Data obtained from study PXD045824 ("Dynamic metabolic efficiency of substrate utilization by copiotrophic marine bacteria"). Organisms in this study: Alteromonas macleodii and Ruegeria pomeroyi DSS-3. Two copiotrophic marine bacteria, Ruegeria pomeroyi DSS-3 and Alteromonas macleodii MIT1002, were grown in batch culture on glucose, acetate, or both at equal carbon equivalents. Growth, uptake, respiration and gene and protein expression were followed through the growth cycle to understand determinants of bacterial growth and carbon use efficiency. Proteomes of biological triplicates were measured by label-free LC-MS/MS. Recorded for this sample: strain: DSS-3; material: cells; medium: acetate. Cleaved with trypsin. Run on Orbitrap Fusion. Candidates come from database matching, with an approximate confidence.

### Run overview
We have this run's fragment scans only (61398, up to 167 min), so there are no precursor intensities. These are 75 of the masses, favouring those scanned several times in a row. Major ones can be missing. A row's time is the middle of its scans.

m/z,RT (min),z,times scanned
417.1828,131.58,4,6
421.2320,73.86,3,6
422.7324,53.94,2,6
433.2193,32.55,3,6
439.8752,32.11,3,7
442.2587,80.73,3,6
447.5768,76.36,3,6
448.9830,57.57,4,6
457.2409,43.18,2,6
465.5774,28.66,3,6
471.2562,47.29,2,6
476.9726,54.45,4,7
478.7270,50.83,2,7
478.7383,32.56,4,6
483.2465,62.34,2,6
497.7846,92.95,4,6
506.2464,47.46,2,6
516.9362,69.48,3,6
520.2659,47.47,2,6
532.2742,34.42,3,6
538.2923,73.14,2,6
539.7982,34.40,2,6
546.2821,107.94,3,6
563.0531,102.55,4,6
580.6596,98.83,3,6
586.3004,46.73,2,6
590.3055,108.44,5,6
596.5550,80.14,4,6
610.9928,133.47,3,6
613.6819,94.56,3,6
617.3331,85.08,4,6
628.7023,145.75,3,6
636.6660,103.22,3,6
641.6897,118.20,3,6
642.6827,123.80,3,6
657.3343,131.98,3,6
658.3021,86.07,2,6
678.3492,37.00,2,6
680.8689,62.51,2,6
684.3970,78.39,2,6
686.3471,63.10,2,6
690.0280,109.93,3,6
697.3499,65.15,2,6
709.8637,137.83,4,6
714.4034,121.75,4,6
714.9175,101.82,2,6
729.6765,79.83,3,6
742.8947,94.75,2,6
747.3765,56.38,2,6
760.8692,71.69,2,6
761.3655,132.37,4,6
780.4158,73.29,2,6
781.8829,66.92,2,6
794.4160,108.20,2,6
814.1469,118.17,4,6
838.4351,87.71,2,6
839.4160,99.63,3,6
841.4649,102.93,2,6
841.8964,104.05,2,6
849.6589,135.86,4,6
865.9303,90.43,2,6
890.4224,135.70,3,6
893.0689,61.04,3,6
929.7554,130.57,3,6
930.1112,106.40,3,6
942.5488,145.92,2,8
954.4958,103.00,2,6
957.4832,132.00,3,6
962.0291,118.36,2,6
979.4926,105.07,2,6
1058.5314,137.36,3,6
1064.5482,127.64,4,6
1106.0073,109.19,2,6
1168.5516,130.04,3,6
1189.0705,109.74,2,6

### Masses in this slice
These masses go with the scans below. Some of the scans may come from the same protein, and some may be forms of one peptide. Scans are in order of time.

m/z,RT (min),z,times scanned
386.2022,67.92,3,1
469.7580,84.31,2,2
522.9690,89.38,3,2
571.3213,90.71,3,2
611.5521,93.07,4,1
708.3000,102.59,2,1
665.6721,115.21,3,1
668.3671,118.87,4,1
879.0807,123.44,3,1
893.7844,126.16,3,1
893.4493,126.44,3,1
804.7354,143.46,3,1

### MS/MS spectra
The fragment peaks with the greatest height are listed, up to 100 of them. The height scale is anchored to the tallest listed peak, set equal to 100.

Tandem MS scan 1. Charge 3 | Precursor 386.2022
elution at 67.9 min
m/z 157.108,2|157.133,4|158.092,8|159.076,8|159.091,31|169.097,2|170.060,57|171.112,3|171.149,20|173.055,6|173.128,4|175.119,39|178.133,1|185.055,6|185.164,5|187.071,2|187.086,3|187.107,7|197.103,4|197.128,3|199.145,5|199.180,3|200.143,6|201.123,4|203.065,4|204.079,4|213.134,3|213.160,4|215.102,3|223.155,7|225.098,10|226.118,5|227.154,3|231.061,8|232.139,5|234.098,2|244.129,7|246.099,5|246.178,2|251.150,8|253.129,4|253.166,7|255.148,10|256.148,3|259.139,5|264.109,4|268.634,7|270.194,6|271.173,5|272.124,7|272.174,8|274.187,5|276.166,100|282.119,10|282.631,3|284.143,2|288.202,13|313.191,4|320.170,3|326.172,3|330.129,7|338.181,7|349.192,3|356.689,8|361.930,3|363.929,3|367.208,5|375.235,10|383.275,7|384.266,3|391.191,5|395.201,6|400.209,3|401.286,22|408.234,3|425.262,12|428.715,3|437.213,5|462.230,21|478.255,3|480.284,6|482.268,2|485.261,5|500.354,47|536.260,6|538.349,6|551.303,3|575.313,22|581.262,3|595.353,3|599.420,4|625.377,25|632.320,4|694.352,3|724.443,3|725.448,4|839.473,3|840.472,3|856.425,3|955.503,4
Possible sequences:
  WLGSHLADTR picked at isotope +1 - 99%
Protein: Phosphoglycerate mutase family protein (SPO3305, Q5LNA7)
Annotated peaks:
- 175.119: y1
- 276.166: y2
- 391.191: y3
- 462.230: y4
- 575.313: y5
- 356.689: y6++
- 400.209: y7++
- 856.425: y8
- 428.715: y8++
- 485.261: y9++
- 157.108: y1-H2O
- 158.092: y1-NH3
- 259.139: y2-NH3
- 272.174: a2
- 264.109: int(GSH-H2O)
- 282.119: int(GSH)
- 320.170: int(SHL-H2O)
- 338.181: int(SHL)
- 395.201: int(LGSH)
- 437.213: int(HLAD)
- 159.091: W immonium

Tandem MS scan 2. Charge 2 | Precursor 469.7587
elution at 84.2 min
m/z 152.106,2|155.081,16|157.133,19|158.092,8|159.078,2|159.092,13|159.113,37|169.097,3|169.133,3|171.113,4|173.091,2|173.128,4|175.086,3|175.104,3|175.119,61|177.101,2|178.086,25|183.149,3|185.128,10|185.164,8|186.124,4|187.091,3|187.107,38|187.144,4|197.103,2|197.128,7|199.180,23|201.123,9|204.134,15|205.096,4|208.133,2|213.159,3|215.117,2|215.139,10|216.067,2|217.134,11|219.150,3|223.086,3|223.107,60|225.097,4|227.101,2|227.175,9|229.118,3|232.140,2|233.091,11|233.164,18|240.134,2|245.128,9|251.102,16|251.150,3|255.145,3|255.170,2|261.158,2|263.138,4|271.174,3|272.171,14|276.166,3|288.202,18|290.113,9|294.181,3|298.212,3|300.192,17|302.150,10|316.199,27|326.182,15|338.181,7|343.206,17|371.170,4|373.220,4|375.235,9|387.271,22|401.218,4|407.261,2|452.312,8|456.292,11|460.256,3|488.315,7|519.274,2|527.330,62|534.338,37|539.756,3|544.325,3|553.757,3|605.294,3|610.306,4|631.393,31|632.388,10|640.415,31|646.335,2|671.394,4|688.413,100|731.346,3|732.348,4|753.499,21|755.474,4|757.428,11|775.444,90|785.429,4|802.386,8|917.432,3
Possible sequences:
  YSGPFVLR - 99%
Protein: Uncharacterized protein (SPO2769, Q5LPT0)
Annotated peaks:
- 175.119: y1
- 288.202: y2
- 387.271: y3
- 534.338: y4
- 631.393: y5
- 316.199: y5++
- 688.413: y6
- 775.444: y7
- 251.102: b2
- 158.092: y1-NH3
- 271.174: y2-NH3
- 757.428: y7-H2O
- 233.091: b2-H2O
- 290.113: b3-H2O
- 223.107: a2
- 155.081: int(GP)
- 185.164: int(VL-CO)
- 213.159: int(VL)
- 217.134: int(PF-CO)
- 245.128: int(PF)
- 302.150: int(GPF)
- 401.218: int(GPFV)
Probable co-eluting peptide: SVLIAIPAR (2+, m/z 470.30): b2 187.107, b3 300.192, y3 343.206, y4 456.292, y5 527.330, y6 640.415, y7 753.499

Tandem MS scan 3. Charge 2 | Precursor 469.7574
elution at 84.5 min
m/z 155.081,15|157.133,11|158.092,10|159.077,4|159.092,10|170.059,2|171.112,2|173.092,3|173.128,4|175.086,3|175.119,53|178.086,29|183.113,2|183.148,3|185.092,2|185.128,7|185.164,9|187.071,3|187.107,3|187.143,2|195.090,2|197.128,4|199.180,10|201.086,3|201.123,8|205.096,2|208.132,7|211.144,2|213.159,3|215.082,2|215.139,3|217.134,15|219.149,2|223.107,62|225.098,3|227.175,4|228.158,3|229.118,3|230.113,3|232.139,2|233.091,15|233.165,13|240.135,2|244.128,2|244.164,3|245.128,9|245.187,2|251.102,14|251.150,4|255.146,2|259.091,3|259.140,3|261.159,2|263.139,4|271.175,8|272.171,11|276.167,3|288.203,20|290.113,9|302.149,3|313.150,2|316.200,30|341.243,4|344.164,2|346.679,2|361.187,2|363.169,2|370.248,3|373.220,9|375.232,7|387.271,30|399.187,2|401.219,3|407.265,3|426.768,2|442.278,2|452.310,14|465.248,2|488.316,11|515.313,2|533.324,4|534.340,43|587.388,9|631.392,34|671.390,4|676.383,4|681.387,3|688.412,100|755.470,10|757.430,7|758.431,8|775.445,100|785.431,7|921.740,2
Same precursor as scan 2 and at about the same time. The peaks in common include that scan's y1, y2, y3, y4, y5, y5++, y6 and y7.
Possible sequences:
  YSGPFVLR - 99%
Protein: Uncharacterized protein (SPO2769, Q5LPT0)
Annotated peaks:
- 175.119: y1
- 288.203: y2
- 387.271: y3
- 534.340: y4
- 631.392: y5
- 316.200: y5++
- 688.412: y6
- 775.445: y7
- 251.102: b2
- 158.092: y1-NH3
- 271.175: y2-NH3
- 370.248: y3-NH3
- 671.390: y6-NH3
- 757.430: y7-H2O
- 233.091: b2-H2O
- 290.113: b3-H2O
- 223.107: a2
- 155.081: int(GP)
- 185.164: int(VL-CO)
- 213.159: int(VL)
- 217.134: int(PF-CO)
- 245.128: int(PF)
- 302.149: int(GPF)
- 401.219: int(GPFV)

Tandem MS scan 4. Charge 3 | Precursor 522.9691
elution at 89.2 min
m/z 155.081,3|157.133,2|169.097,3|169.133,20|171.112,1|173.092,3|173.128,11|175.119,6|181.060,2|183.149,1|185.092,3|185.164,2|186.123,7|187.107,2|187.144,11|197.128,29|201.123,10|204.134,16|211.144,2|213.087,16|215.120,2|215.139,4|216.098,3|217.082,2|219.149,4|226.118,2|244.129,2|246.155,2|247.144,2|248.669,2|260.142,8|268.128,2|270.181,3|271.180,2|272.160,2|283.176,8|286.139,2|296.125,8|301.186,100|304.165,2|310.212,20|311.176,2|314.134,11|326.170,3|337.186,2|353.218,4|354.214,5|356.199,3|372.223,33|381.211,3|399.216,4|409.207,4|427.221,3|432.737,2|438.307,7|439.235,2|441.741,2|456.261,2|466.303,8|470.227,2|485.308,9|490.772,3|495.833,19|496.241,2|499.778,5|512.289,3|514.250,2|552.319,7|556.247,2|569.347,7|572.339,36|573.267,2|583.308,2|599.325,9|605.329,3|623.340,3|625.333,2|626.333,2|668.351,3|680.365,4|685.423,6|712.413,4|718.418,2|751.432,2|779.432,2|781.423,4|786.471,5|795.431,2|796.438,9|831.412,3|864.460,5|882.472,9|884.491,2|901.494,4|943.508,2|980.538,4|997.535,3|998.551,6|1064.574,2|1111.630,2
Possible sequences:
  MKPVLPDTLSIAPGK - 99%
Protein: Uncharacterized protein (SPO2769, Q5LPT0)
Annotated peaks:
- 204.134: y2
- 301.186: y3
- 372.223: y4
- 485.308: y5
- 572.339: y6
- 685.423: y7
- 786.471: y8
- 901.494: y9
- 998.551: y10
- 499.778: y10++
- 1111.630: y11
- 260.142: b2
- 456.261: b4
- 569.347: b5
- 781.423: b7
- 882.472: b8
- 441.741: b8++
- 186.123: y2-H2O
- 187.107: y2-NH3
- 283.176: y3-H2O
- 354.214: y4-H2O
- 980.538: y10-H2O
- 490.772: y10-H2O++
- 439.235: b4-NH3
- 552.319: b5-NH3
- 864.460: b8-H2O
- 432.737: b8-H2O++
- 1064.574: b10-H2O
- 155.081: int(PG)
- 169.097: int(AP)
- 169.133: int(PV-CO)
- 173.128: int(LS-CO)
- 183.149: int(LP-CO)
- 185.092: int(PD-CO)
- 187.144: int(TL-CO)
- 197.128: int(PV)
- 201.123: int(LS)
- 211.144: int(LP)
- 213.087: int(PD)
- 215.139: int(TL)
- 217.082: int(DT)
- 226.118: int(APG)
- 272.160: int(SIA)
- 296.125: int(PDT-H2O)
- 310.212: int(PVL)
- 314.134: int(PDT)
- 326.170: int(LPD)
- 438.307: int(KPVL)
- 514.250: int(PDTLS)
- 623.340: int(PVLPDT)
Probable co-eluting peptide: SQQDIGDILSISHR (3+, m/z 523.61): y1 175.119, b2 216.098, y4 512.289, y5 599.325, y6 712.413, y9 997.535

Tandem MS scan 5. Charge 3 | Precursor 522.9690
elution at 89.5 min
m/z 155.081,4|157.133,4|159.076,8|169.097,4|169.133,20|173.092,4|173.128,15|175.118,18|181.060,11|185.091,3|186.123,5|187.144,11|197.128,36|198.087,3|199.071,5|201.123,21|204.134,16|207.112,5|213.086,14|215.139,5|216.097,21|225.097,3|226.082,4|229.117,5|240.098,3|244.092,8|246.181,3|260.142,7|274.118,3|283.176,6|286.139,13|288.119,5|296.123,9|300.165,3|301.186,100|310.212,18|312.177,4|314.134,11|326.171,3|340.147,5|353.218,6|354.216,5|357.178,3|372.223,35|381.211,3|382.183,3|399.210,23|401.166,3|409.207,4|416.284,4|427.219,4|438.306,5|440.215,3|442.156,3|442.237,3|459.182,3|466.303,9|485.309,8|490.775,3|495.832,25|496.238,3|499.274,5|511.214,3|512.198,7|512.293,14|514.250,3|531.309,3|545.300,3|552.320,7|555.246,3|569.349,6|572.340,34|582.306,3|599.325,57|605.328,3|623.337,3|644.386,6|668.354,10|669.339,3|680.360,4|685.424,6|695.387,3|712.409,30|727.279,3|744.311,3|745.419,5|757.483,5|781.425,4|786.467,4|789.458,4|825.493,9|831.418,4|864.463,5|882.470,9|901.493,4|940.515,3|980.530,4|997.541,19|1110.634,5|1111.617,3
The same precursor as scan 4 and at about the same time. Shared peaks include scan 4's y2, y3, y4, y5, y6, y7, y8 and y9.
Possible sequences:
  MKPVLPDTLSIAPGK - 99%
Protein: Uncharacterized protein (SPO2769, Q5LPT0)
Annotated peaks:
- 204.134: y2
- 301.186: y3
- 372.223: y4
- 485.309: y5
- 572.340: y6
- 685.424: y7
- 786.467: y8
- 901.493: y9
- 260.142: b2
- 569.349: b5
- 781.425: b7
- 882.470: b8
- 186.123: y2-H2O
- 283.176: y3-H2O
- 354.216: y4-H2O
- 980.530: y10-H2O
- 490.775: y10-H2O++
- 552.320: b5-NH3
- 864.463: b8-H2O
- 296.123: int(PDT-H2O)
- 310.212: int(PVL)
- 314.134: int(PDT)
- 326.171: int(LPD)
- 427.219: int(LPDT)
- 438.306: int(KPVL)
- 514.250: int(PDTLS)
- 623.337: int(PVLPDT)
Probable co-eluting peptide: SQQDIGDILSISHR (3+, m/z 523.61): y1 175.118, b2 216.097, y2 312.177, y3 399.210, b4 459.182, y4 512.293, y5 599.325, y6 712.409, b7 744.311, y7 825.493, y8 940.515, y9 997.541

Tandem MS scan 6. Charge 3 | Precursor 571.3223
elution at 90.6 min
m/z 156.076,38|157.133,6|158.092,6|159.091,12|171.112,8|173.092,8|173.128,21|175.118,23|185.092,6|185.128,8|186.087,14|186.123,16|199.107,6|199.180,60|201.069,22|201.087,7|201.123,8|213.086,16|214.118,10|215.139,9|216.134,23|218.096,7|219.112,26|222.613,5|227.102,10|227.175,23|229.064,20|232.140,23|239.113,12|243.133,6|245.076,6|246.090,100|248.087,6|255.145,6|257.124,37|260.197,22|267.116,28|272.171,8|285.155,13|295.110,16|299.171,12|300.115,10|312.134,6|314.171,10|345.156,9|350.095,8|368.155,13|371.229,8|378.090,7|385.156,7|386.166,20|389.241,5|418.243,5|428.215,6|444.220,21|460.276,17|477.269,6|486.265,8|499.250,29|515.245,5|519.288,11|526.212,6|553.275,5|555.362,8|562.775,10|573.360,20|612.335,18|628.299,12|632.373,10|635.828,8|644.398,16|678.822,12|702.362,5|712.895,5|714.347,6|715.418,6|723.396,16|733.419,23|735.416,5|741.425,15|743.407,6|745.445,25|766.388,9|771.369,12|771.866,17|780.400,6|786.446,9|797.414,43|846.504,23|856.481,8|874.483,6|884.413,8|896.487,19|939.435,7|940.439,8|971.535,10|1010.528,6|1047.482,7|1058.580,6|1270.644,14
Possible sequences:
  LLSKPDSPETALAELK - 99%
Protein: Nucleoside triphosphate pyrophosphatase (SPO3892, Q5LLN0)
Annotated peaks:
- 260.197: y2
- 389.241: y3
- 460.276: y4
- 573.360: y5
- 644.398: y6
- 745.445: y7
- 874.483: y8
- 971.535: y9
- 486.265: y9++
- 1058.580: y10
- 1270.644: y12
- 635.828: y12++
- 743.407: y14++
- 227.175: b2
- 741.425: b7
- 371.229: y3-H2O
- 856.481: y8-H2O
- 477.269: y9-H2O++
- 723.396: b7-H2O
- 199.180: a2
- 314.171: int(LAE)
- 428.215: int(SKPD)
- 526.212: int(PDSPE)

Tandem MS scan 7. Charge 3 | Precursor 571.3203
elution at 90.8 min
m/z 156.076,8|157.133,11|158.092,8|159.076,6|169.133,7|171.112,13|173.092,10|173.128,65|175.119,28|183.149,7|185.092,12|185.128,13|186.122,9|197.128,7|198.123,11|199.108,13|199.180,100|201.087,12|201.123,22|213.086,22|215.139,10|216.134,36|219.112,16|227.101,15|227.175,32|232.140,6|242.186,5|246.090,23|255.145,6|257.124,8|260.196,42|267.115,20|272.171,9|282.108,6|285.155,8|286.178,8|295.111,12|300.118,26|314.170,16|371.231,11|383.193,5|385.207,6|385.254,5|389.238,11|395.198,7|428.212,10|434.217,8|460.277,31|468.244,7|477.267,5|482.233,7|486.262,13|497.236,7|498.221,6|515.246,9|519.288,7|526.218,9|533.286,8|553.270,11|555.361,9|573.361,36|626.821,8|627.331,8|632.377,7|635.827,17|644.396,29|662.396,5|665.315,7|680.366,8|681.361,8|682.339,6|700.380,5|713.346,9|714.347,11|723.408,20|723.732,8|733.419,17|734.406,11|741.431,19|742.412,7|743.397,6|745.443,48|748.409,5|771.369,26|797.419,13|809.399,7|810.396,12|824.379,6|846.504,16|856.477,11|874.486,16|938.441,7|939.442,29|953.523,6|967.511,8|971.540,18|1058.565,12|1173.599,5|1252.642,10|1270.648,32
The same precursor as scan 6 and at about the same time. Recurring here: scan 6's y6, y7, y8, y9, y10, y12, y12++ and y14++.
Possible sequences:
  LLSKPDSPETALAELK - 99%
Protein: Nucleoside triphosphate pyrophosphatase (SPO3892, Q5LLN0)
Annotated peaks:
- 260.196: y2
- 389.238: y3
- 460.277: y4
- 573.361: y5
- 644.396: y6
- 745.443: y7
- 874.486: y8
- 971.540: y9
- 1058.565: y10
- 1173.599: y11
- 1270.648: y12
- 635.827: y12++
- 743.397: y14++
- 227.175: b2
- 967.511: b9
- 242.186: y2-H2O
- 371.231: y3-H2O
- 856.477: y8-H2O
- 953.523: y9-H2O
- 477.267: y9-H2O++
- 1252.642: y12-H2O
- 626.821: y12-H2O++
- 723.408: b7-H2O
- 199.180: a2
- 282.108: int(PDS-H2O)
- 286.178: int(TAL)
- 300.118: int(PDS)
- 314.170: int(LAE)
- 385.207: int(ALAE)
- 428.212: int(SKPD)

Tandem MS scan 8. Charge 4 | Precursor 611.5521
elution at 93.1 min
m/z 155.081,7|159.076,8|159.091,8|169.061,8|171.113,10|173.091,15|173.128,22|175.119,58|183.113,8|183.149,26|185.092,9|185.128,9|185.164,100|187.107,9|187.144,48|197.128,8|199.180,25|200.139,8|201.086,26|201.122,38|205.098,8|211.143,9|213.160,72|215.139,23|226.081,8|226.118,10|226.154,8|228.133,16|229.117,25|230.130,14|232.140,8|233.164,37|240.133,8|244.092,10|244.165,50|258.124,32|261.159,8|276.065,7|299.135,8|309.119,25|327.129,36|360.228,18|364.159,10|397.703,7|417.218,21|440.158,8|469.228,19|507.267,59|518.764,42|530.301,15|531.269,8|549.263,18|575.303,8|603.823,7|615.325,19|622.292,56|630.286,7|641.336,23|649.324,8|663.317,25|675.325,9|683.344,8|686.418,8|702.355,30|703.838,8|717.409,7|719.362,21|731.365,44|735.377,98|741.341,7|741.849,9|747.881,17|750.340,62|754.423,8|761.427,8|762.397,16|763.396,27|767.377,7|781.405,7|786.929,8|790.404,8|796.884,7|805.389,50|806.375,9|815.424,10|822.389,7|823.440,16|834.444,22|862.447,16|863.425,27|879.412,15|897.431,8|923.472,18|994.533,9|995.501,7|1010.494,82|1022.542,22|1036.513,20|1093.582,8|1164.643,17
Possible sequences:
  ISDKHPGAMVLGC[Carbamidomethyl]DQVLDFQGR - 99%
Protein: Nucleoside triphosphate pyrophosphatase (SPO3892, Q5LLN0)
Annotated peaks:
- 175.119: y1
- 232.140: y2
- 507.267: y4
- 622.292: y5
- 834.444: y7
- 201.122: b2
- 735.377: b7
- 469.228: b9++
- 1036.513: b10
- 518.764: b10++
- 575.303: b11++
- 603.823: b12++
- 741.341: b14++
- 183.113: b2-H2O
- 675.325: b13-NH3++
- 173.128: a2
- 226.118: int(PGA)
- 741.849: b14++ isotope

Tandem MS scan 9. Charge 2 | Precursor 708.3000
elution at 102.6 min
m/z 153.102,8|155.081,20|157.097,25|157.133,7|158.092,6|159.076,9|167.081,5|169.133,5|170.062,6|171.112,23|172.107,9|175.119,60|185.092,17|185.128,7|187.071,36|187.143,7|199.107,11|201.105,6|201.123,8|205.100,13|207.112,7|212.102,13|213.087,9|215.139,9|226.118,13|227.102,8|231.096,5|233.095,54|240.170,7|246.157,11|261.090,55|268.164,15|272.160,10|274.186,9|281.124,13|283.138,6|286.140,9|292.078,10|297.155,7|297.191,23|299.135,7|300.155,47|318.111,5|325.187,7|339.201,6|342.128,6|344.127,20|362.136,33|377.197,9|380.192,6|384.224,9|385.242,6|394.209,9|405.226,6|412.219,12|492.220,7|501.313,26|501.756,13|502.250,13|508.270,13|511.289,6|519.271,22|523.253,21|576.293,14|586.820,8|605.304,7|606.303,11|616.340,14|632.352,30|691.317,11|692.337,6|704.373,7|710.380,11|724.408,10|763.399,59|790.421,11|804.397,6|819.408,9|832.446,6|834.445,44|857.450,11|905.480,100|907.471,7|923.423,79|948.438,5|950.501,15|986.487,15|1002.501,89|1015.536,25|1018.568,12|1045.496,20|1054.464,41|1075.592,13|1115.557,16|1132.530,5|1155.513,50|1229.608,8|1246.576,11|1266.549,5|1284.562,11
Possible sequences:
  METMC[Carbamidomethyl]MLNMVR - 99%
Protein: Uncharacterized protein (SPO2769, Q5LPT0)
Annotated peaks:
- 175.119: y1
- 274.186: y2
- 405.226: y3
- 519.271: y4
- 632.352: y5
- 763.399: y6
- 923.423: y7
- 1054.464: y8
- 1155.513: y9
- 1284.562: y10
- 261.090: b2
- 362.136: b3
- 158.092: y1-NH3
- 502.250: y4-NH3
- 1266.549: y10-H2O
- 344.127: b3-H2O
- 233.095: a2
Probable co-eluting peptide: VSGPGIAAFDAAIAR (2+, m/z 708.39): y2 246.157, y5 501.313, b6 511.289, y6 616.340, y8 834.445, y9 905.480, b11 986.487, y10 1018.568, y11 1075.592

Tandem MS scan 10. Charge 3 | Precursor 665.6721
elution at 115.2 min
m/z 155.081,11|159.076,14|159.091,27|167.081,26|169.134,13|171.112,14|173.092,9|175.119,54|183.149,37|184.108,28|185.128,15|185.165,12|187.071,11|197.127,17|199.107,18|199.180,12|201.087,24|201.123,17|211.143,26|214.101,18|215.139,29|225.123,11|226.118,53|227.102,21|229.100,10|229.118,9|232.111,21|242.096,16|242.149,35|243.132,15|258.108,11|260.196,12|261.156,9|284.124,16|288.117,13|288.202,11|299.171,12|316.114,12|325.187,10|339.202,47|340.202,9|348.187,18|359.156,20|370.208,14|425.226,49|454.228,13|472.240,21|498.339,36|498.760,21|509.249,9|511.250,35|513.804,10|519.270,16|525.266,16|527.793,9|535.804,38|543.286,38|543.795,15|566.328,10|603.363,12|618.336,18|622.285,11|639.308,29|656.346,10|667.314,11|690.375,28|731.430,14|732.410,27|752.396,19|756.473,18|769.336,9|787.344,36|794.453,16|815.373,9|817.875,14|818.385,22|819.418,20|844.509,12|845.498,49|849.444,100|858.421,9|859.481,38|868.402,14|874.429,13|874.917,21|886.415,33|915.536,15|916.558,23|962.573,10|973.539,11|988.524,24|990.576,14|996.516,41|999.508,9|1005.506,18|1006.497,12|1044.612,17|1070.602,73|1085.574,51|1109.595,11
Possible sequences:
  TGEALAEDVIFPIQYSNK - 99%
Protein: Uncharacterized protein (SPO2769, Q5LPT0)
Annotated peaks:
- 261.156: y2
- 348.187: y3
- 511.250: y4
- 639.308: y5
- 752.396: y6
- 849.444: y7
- 425.226: y7++
- 996.516: y8
- 498.760: y8++
- 1109.595: y9
- 159.076: b2
- 288.117: b3
- 359.156: b4
- 472.240: b5
- 787.344: b8
- 886.415: b9
- 999.508: b10
- 622.285: y5-NH3
- 454.228: b5-H2O
- 525.266: b6-H2O
- 769.336: b8-H2O
- 868.402: b9-H2O
- 858.421: a9
- 258.108: int(GEA)
- 316.114: int(AED)
- 339.202: int(PIQ)

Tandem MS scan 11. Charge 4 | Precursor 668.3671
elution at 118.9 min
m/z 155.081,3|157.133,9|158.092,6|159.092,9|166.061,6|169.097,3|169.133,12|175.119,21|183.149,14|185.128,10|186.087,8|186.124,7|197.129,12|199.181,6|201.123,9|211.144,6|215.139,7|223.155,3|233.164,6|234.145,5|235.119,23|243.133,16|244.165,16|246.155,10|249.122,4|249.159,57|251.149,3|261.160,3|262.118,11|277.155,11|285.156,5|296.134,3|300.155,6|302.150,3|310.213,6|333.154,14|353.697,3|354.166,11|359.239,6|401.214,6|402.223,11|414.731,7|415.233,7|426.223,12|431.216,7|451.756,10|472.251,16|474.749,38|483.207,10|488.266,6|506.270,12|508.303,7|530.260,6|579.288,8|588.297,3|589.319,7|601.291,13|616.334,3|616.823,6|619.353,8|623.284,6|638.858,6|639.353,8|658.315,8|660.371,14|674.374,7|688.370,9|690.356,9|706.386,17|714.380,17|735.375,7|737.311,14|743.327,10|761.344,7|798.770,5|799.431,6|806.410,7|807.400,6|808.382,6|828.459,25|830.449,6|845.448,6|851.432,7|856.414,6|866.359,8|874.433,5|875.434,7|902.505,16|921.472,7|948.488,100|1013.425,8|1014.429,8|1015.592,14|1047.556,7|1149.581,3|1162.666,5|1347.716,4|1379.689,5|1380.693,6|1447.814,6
Possible sequences:
  LYPIGTHLSPVLFNAVPHLEAPER - 90%
Protein: Phosphoglycerate mutase family protein (SPO3305, Q5LNA7)
Annotated peaks:
- 175.119: y1
- 401.214: y3
- 472.251: y4
- 601.291: y5
- 714.380: y6
- 851.432: y7
- 426.223: y7++
- 948.488: y8
- 474.749: y8++
- 1047.556: y9
- 616.823: y11++
- 690.356: y12++
- 798.770: y22+++
- 277.155: b2
- 158.092: y1-NH3
- 249.159: a2
- 285.156: int(NAV)
- 296.134: int(GTH)
- 310.213: int(PVL)
- 333.154: int(FNA)
- 506.270: int(PIGTH)
- 619.353: int(PIGTHL)

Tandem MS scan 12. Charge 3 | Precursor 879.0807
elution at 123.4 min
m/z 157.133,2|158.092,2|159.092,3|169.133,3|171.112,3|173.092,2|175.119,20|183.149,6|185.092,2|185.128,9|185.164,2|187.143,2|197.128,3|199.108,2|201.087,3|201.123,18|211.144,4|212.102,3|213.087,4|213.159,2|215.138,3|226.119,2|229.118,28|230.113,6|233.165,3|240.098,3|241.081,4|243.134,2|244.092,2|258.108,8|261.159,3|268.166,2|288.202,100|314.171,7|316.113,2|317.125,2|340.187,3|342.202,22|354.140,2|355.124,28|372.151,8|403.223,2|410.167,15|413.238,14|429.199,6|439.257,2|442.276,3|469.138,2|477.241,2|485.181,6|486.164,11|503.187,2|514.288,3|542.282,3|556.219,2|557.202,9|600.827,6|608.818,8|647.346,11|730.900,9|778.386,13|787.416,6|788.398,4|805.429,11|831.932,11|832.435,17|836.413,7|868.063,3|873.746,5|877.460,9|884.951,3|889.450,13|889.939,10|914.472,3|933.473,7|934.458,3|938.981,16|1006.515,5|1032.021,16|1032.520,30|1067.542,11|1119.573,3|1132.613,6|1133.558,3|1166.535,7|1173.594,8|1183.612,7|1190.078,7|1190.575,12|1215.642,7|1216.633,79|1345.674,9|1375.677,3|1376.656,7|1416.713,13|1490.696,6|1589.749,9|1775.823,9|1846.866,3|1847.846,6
Possible sequences:
  [Gln->pyro-Glu]-QENM[Oxidation]AWVDSDFLPVSNRFPDIR - 95%
Protein: Uncharacterized protein (SPO2769, Q5LPT0)
Annotated peaks:
- 175.119: y1
- 288.202: y2
- 647.346: y5
- 600.827: y10++
- 730.900: y12++
- 831.932: y14++
- 889.450: y15++
- 938.981: y16++
- 1032.021: y17++
- 1067.542: y18++
- 241.081: b2
- 355.124: b3
- 158.092: y1-NH3
- 1183.612: y10-NH3
- 213.087: a2
- 159.092: W immonium
- 832.435: y14++ isotope
- 1032.520: y17++ isotope
Probable co-eluting peptide: DIIAEPLEVMGLTNSR (2+, m/z 879.46): b2 229.118, b3 342.202, b4 413.238, y4 477.241, b5 542.282, y7 778.386, y8 877.460, y11 1216.633, y12 1345.674, y13 1416.713

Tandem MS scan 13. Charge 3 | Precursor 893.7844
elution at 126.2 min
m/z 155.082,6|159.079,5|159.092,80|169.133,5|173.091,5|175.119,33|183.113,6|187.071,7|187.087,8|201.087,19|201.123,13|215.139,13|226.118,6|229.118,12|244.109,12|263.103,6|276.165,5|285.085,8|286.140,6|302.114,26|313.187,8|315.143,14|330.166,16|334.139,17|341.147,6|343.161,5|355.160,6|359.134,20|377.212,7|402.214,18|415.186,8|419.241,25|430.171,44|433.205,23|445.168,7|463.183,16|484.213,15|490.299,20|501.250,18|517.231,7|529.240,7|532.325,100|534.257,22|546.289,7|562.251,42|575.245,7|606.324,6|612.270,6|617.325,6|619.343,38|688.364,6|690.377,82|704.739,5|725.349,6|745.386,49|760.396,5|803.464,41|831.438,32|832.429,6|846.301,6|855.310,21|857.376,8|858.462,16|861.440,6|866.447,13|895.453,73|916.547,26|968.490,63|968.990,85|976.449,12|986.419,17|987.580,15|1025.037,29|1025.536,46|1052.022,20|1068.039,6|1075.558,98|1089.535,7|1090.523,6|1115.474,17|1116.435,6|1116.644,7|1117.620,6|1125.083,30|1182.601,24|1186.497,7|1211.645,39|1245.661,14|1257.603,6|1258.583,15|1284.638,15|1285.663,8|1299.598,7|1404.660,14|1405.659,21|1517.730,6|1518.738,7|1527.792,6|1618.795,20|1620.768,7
Possible sequences:
  AGWDVTLFGYQRPENLPSDIPFR picked at isotope +1 - 99%
Protein: Uncharacterized protein (SPO2769, Q5LPT0)
Annotated peaks:
- 175.119: y1
- 419.241: y3
- 532.325: y4
- 831.438: y7
- 866.447: y14++
- 968.490: y16++
- 1025.037: y17++
- 1075.558: y18++
- 1125.083: y19++
- 1182.601: y20++
- 315.143: b3
- 430.171: b4
- 529.240: b5
- 1620.768: b14
- 402.214: y3-NH3
- 612.270: b6-H2O
- 341.147: int(PEN)
- 359.134: int(GWD)
- 159.092: W immonium
- 968.990: y16++ isotope
- 1025.536: y17++ isotope

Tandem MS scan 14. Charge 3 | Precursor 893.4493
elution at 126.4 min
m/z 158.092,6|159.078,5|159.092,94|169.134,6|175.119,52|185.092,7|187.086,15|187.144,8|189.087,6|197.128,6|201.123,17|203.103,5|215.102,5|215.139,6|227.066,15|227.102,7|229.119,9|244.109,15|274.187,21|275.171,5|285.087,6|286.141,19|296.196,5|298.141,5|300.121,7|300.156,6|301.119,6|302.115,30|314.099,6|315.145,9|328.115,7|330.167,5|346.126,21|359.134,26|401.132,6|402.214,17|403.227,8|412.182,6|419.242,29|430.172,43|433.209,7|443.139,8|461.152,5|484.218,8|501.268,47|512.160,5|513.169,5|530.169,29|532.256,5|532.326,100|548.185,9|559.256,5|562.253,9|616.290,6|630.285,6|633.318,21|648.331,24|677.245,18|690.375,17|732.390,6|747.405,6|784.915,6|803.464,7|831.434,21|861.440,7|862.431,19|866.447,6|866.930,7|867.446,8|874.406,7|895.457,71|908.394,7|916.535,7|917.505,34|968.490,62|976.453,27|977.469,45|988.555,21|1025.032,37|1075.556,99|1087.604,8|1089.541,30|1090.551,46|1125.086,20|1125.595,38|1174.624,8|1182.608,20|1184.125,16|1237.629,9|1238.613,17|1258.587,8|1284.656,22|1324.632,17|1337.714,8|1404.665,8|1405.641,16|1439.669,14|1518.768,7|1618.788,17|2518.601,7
Possible sequences:
  AGWDVTLFGYQRPENLPSDIPFR - 99%
Protein: Uncharacterized protein (SPO2769, Q5LPT0)
Annotated peaks:
- 175.119: y1
- 419.242: y3
- 532.326: y4
- 831.434: y7
- 1284.656: y11
- 784.915: y13++
- 866.447: y14++
- 968.490: y16++
- 1025.032: y17++
- 1075.556: y18++
- 1125.086: y19++
- 1182.608: y20++
- 315.145: b3
- 430.172: b4
- 630.285: b6
- 158.092: y1-NH3
- 402.214: y3-NH3
- 300.121: int(PSD)
- 359.134: int(GWD)
- 159.092: W immonium
- 1125.595: y19++ isotope

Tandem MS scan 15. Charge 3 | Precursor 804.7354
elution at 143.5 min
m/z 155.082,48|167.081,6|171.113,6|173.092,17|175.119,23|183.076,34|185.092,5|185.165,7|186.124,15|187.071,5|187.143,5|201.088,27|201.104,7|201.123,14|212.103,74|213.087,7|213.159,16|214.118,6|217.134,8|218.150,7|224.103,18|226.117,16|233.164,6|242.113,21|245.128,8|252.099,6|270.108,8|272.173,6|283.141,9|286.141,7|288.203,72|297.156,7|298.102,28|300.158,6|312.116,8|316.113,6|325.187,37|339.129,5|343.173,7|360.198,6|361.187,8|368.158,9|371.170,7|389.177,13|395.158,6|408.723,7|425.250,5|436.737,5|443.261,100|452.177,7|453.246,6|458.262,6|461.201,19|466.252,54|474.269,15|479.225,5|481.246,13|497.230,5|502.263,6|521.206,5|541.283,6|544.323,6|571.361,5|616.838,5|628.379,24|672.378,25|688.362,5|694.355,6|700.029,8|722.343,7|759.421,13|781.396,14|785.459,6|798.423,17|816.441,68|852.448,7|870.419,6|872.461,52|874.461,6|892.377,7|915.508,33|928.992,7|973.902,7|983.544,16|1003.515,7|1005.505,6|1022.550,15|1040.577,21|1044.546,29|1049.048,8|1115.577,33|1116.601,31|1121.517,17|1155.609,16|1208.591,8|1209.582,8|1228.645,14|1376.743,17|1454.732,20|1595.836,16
Possible sequences:
  EADPGSFLGYFLAEVGMGKPQAK - 99%
Protein: Uncharacterized protein (SPO2769, Q5LPT0)
Annotated peaks:
- 218.150: y2
- 443.261: y4
- 571.361: y5
- 628.379: y6
- 759.421: y7
- 816.441: y8
- 408.723: y8++
- 915.508: y9
- 458.262: y9++
- 1044.546: y10
- 1115.577: y11
- 688.362: y13++
- 1595.836: y15
- 798.423: y15++
- 1049.048: y20++
- 201.088: b2
- 316.113: b3
- 201.123: y2-NH3
- 425.250: y4-H2O
- 183.076: b2-H2O
- 298.102: b3-H2O
- 395.158: b4-H2O
- 452.177: b5-H2O
- 173.092: a2
- 224.103: int(PGS-H2O)
- 242.113: int(PGS)
- 270.108: int(DPG)
- 286.141: int(EVG)
- 297.156: int(PQA)
- 300.158: int(AEV)
- 368.158: int(GYF)
- 481.246: int(FLGY)
Probable co-eluting peptide: GLPGAGVDIIELGLPFTDPMADGPTIQLAGQR (4+, m/z 805.67): b2 171.113, y1 175.119, b4 325.187, y3 360.198, b6 453.246, y5 544.323, y6 672.378, y7 785.459, b11 1022.550, y11 1155.609

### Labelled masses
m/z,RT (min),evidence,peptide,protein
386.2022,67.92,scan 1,WLGSHLADTR picked at isotope +1,Phosphoglycerate mutase family protein (Q5LNA7)
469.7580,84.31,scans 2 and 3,YSGPFVLR,Uncharacterized protein (Q5LPT0)
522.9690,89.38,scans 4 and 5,MKPVLPDTLSIAPGK,Uncharacterized protein (Q5LPT0)
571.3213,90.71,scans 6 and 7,LLSKPDSPETALAELK,SPO3892
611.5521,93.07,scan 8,ISDKHPGAMVLGC[Carbamidomethyl]DQVLDFQGR,SPO3892
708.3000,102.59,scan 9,METMC[Carbamidomethyl]MLNMVR,Uncharacterized protein (Q5LPT0)
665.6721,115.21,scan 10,TGEALAEDVIFPIQYSNK,Uncharacterized protein (Q5LPT0)
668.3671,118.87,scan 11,LYPIGTHLSPVLFNAVPHLEAPER,Phosphoglycerate mutase family protein (Q5LNA7)
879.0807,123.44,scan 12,[Gln->pyro-Glu]-QENM[Oxidation]AWVDSDFLPVSNRFPDIR,Uncharacterized protein (Q5LPT0)
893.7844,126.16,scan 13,AGWDVTLFGYQRPENLPSDIPFR picked at isotope +1,Uncharacterized protein (Q5LPT0)
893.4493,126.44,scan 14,AGWDVTLFGYQRPENLPSDIPFR,Uncharacterized protein (Q5LPT0)
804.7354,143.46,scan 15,EADPGSFLGYFLAEVGMGKPQAK,Uncharacterized protein (Q5LPT0)

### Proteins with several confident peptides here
- Scans 1 and 11: 2 peptides of Phosphoglycerate mutase family protein (SPO3305, Q5LNA7). These scans cover residues 35-44 and 186-209 of its 216 residues.
- Scans 2, 3, 4, 5, 9, 10, 12, 13, 14 and 15: 7 peptides of Uncharacterized protein (SPO2769, Q5LPT0). These scans cover residues 1-15, 32-65, 102-123, 194-201, 210-227 and 263-285 of its 289 residues.
- Scans 6, 7 and 8: 2 peptides of Nucleoside triphosphate pyrophosphatase (SPO3892, Q5LLN0). These scans cover residues 63-100 of its 199 residues.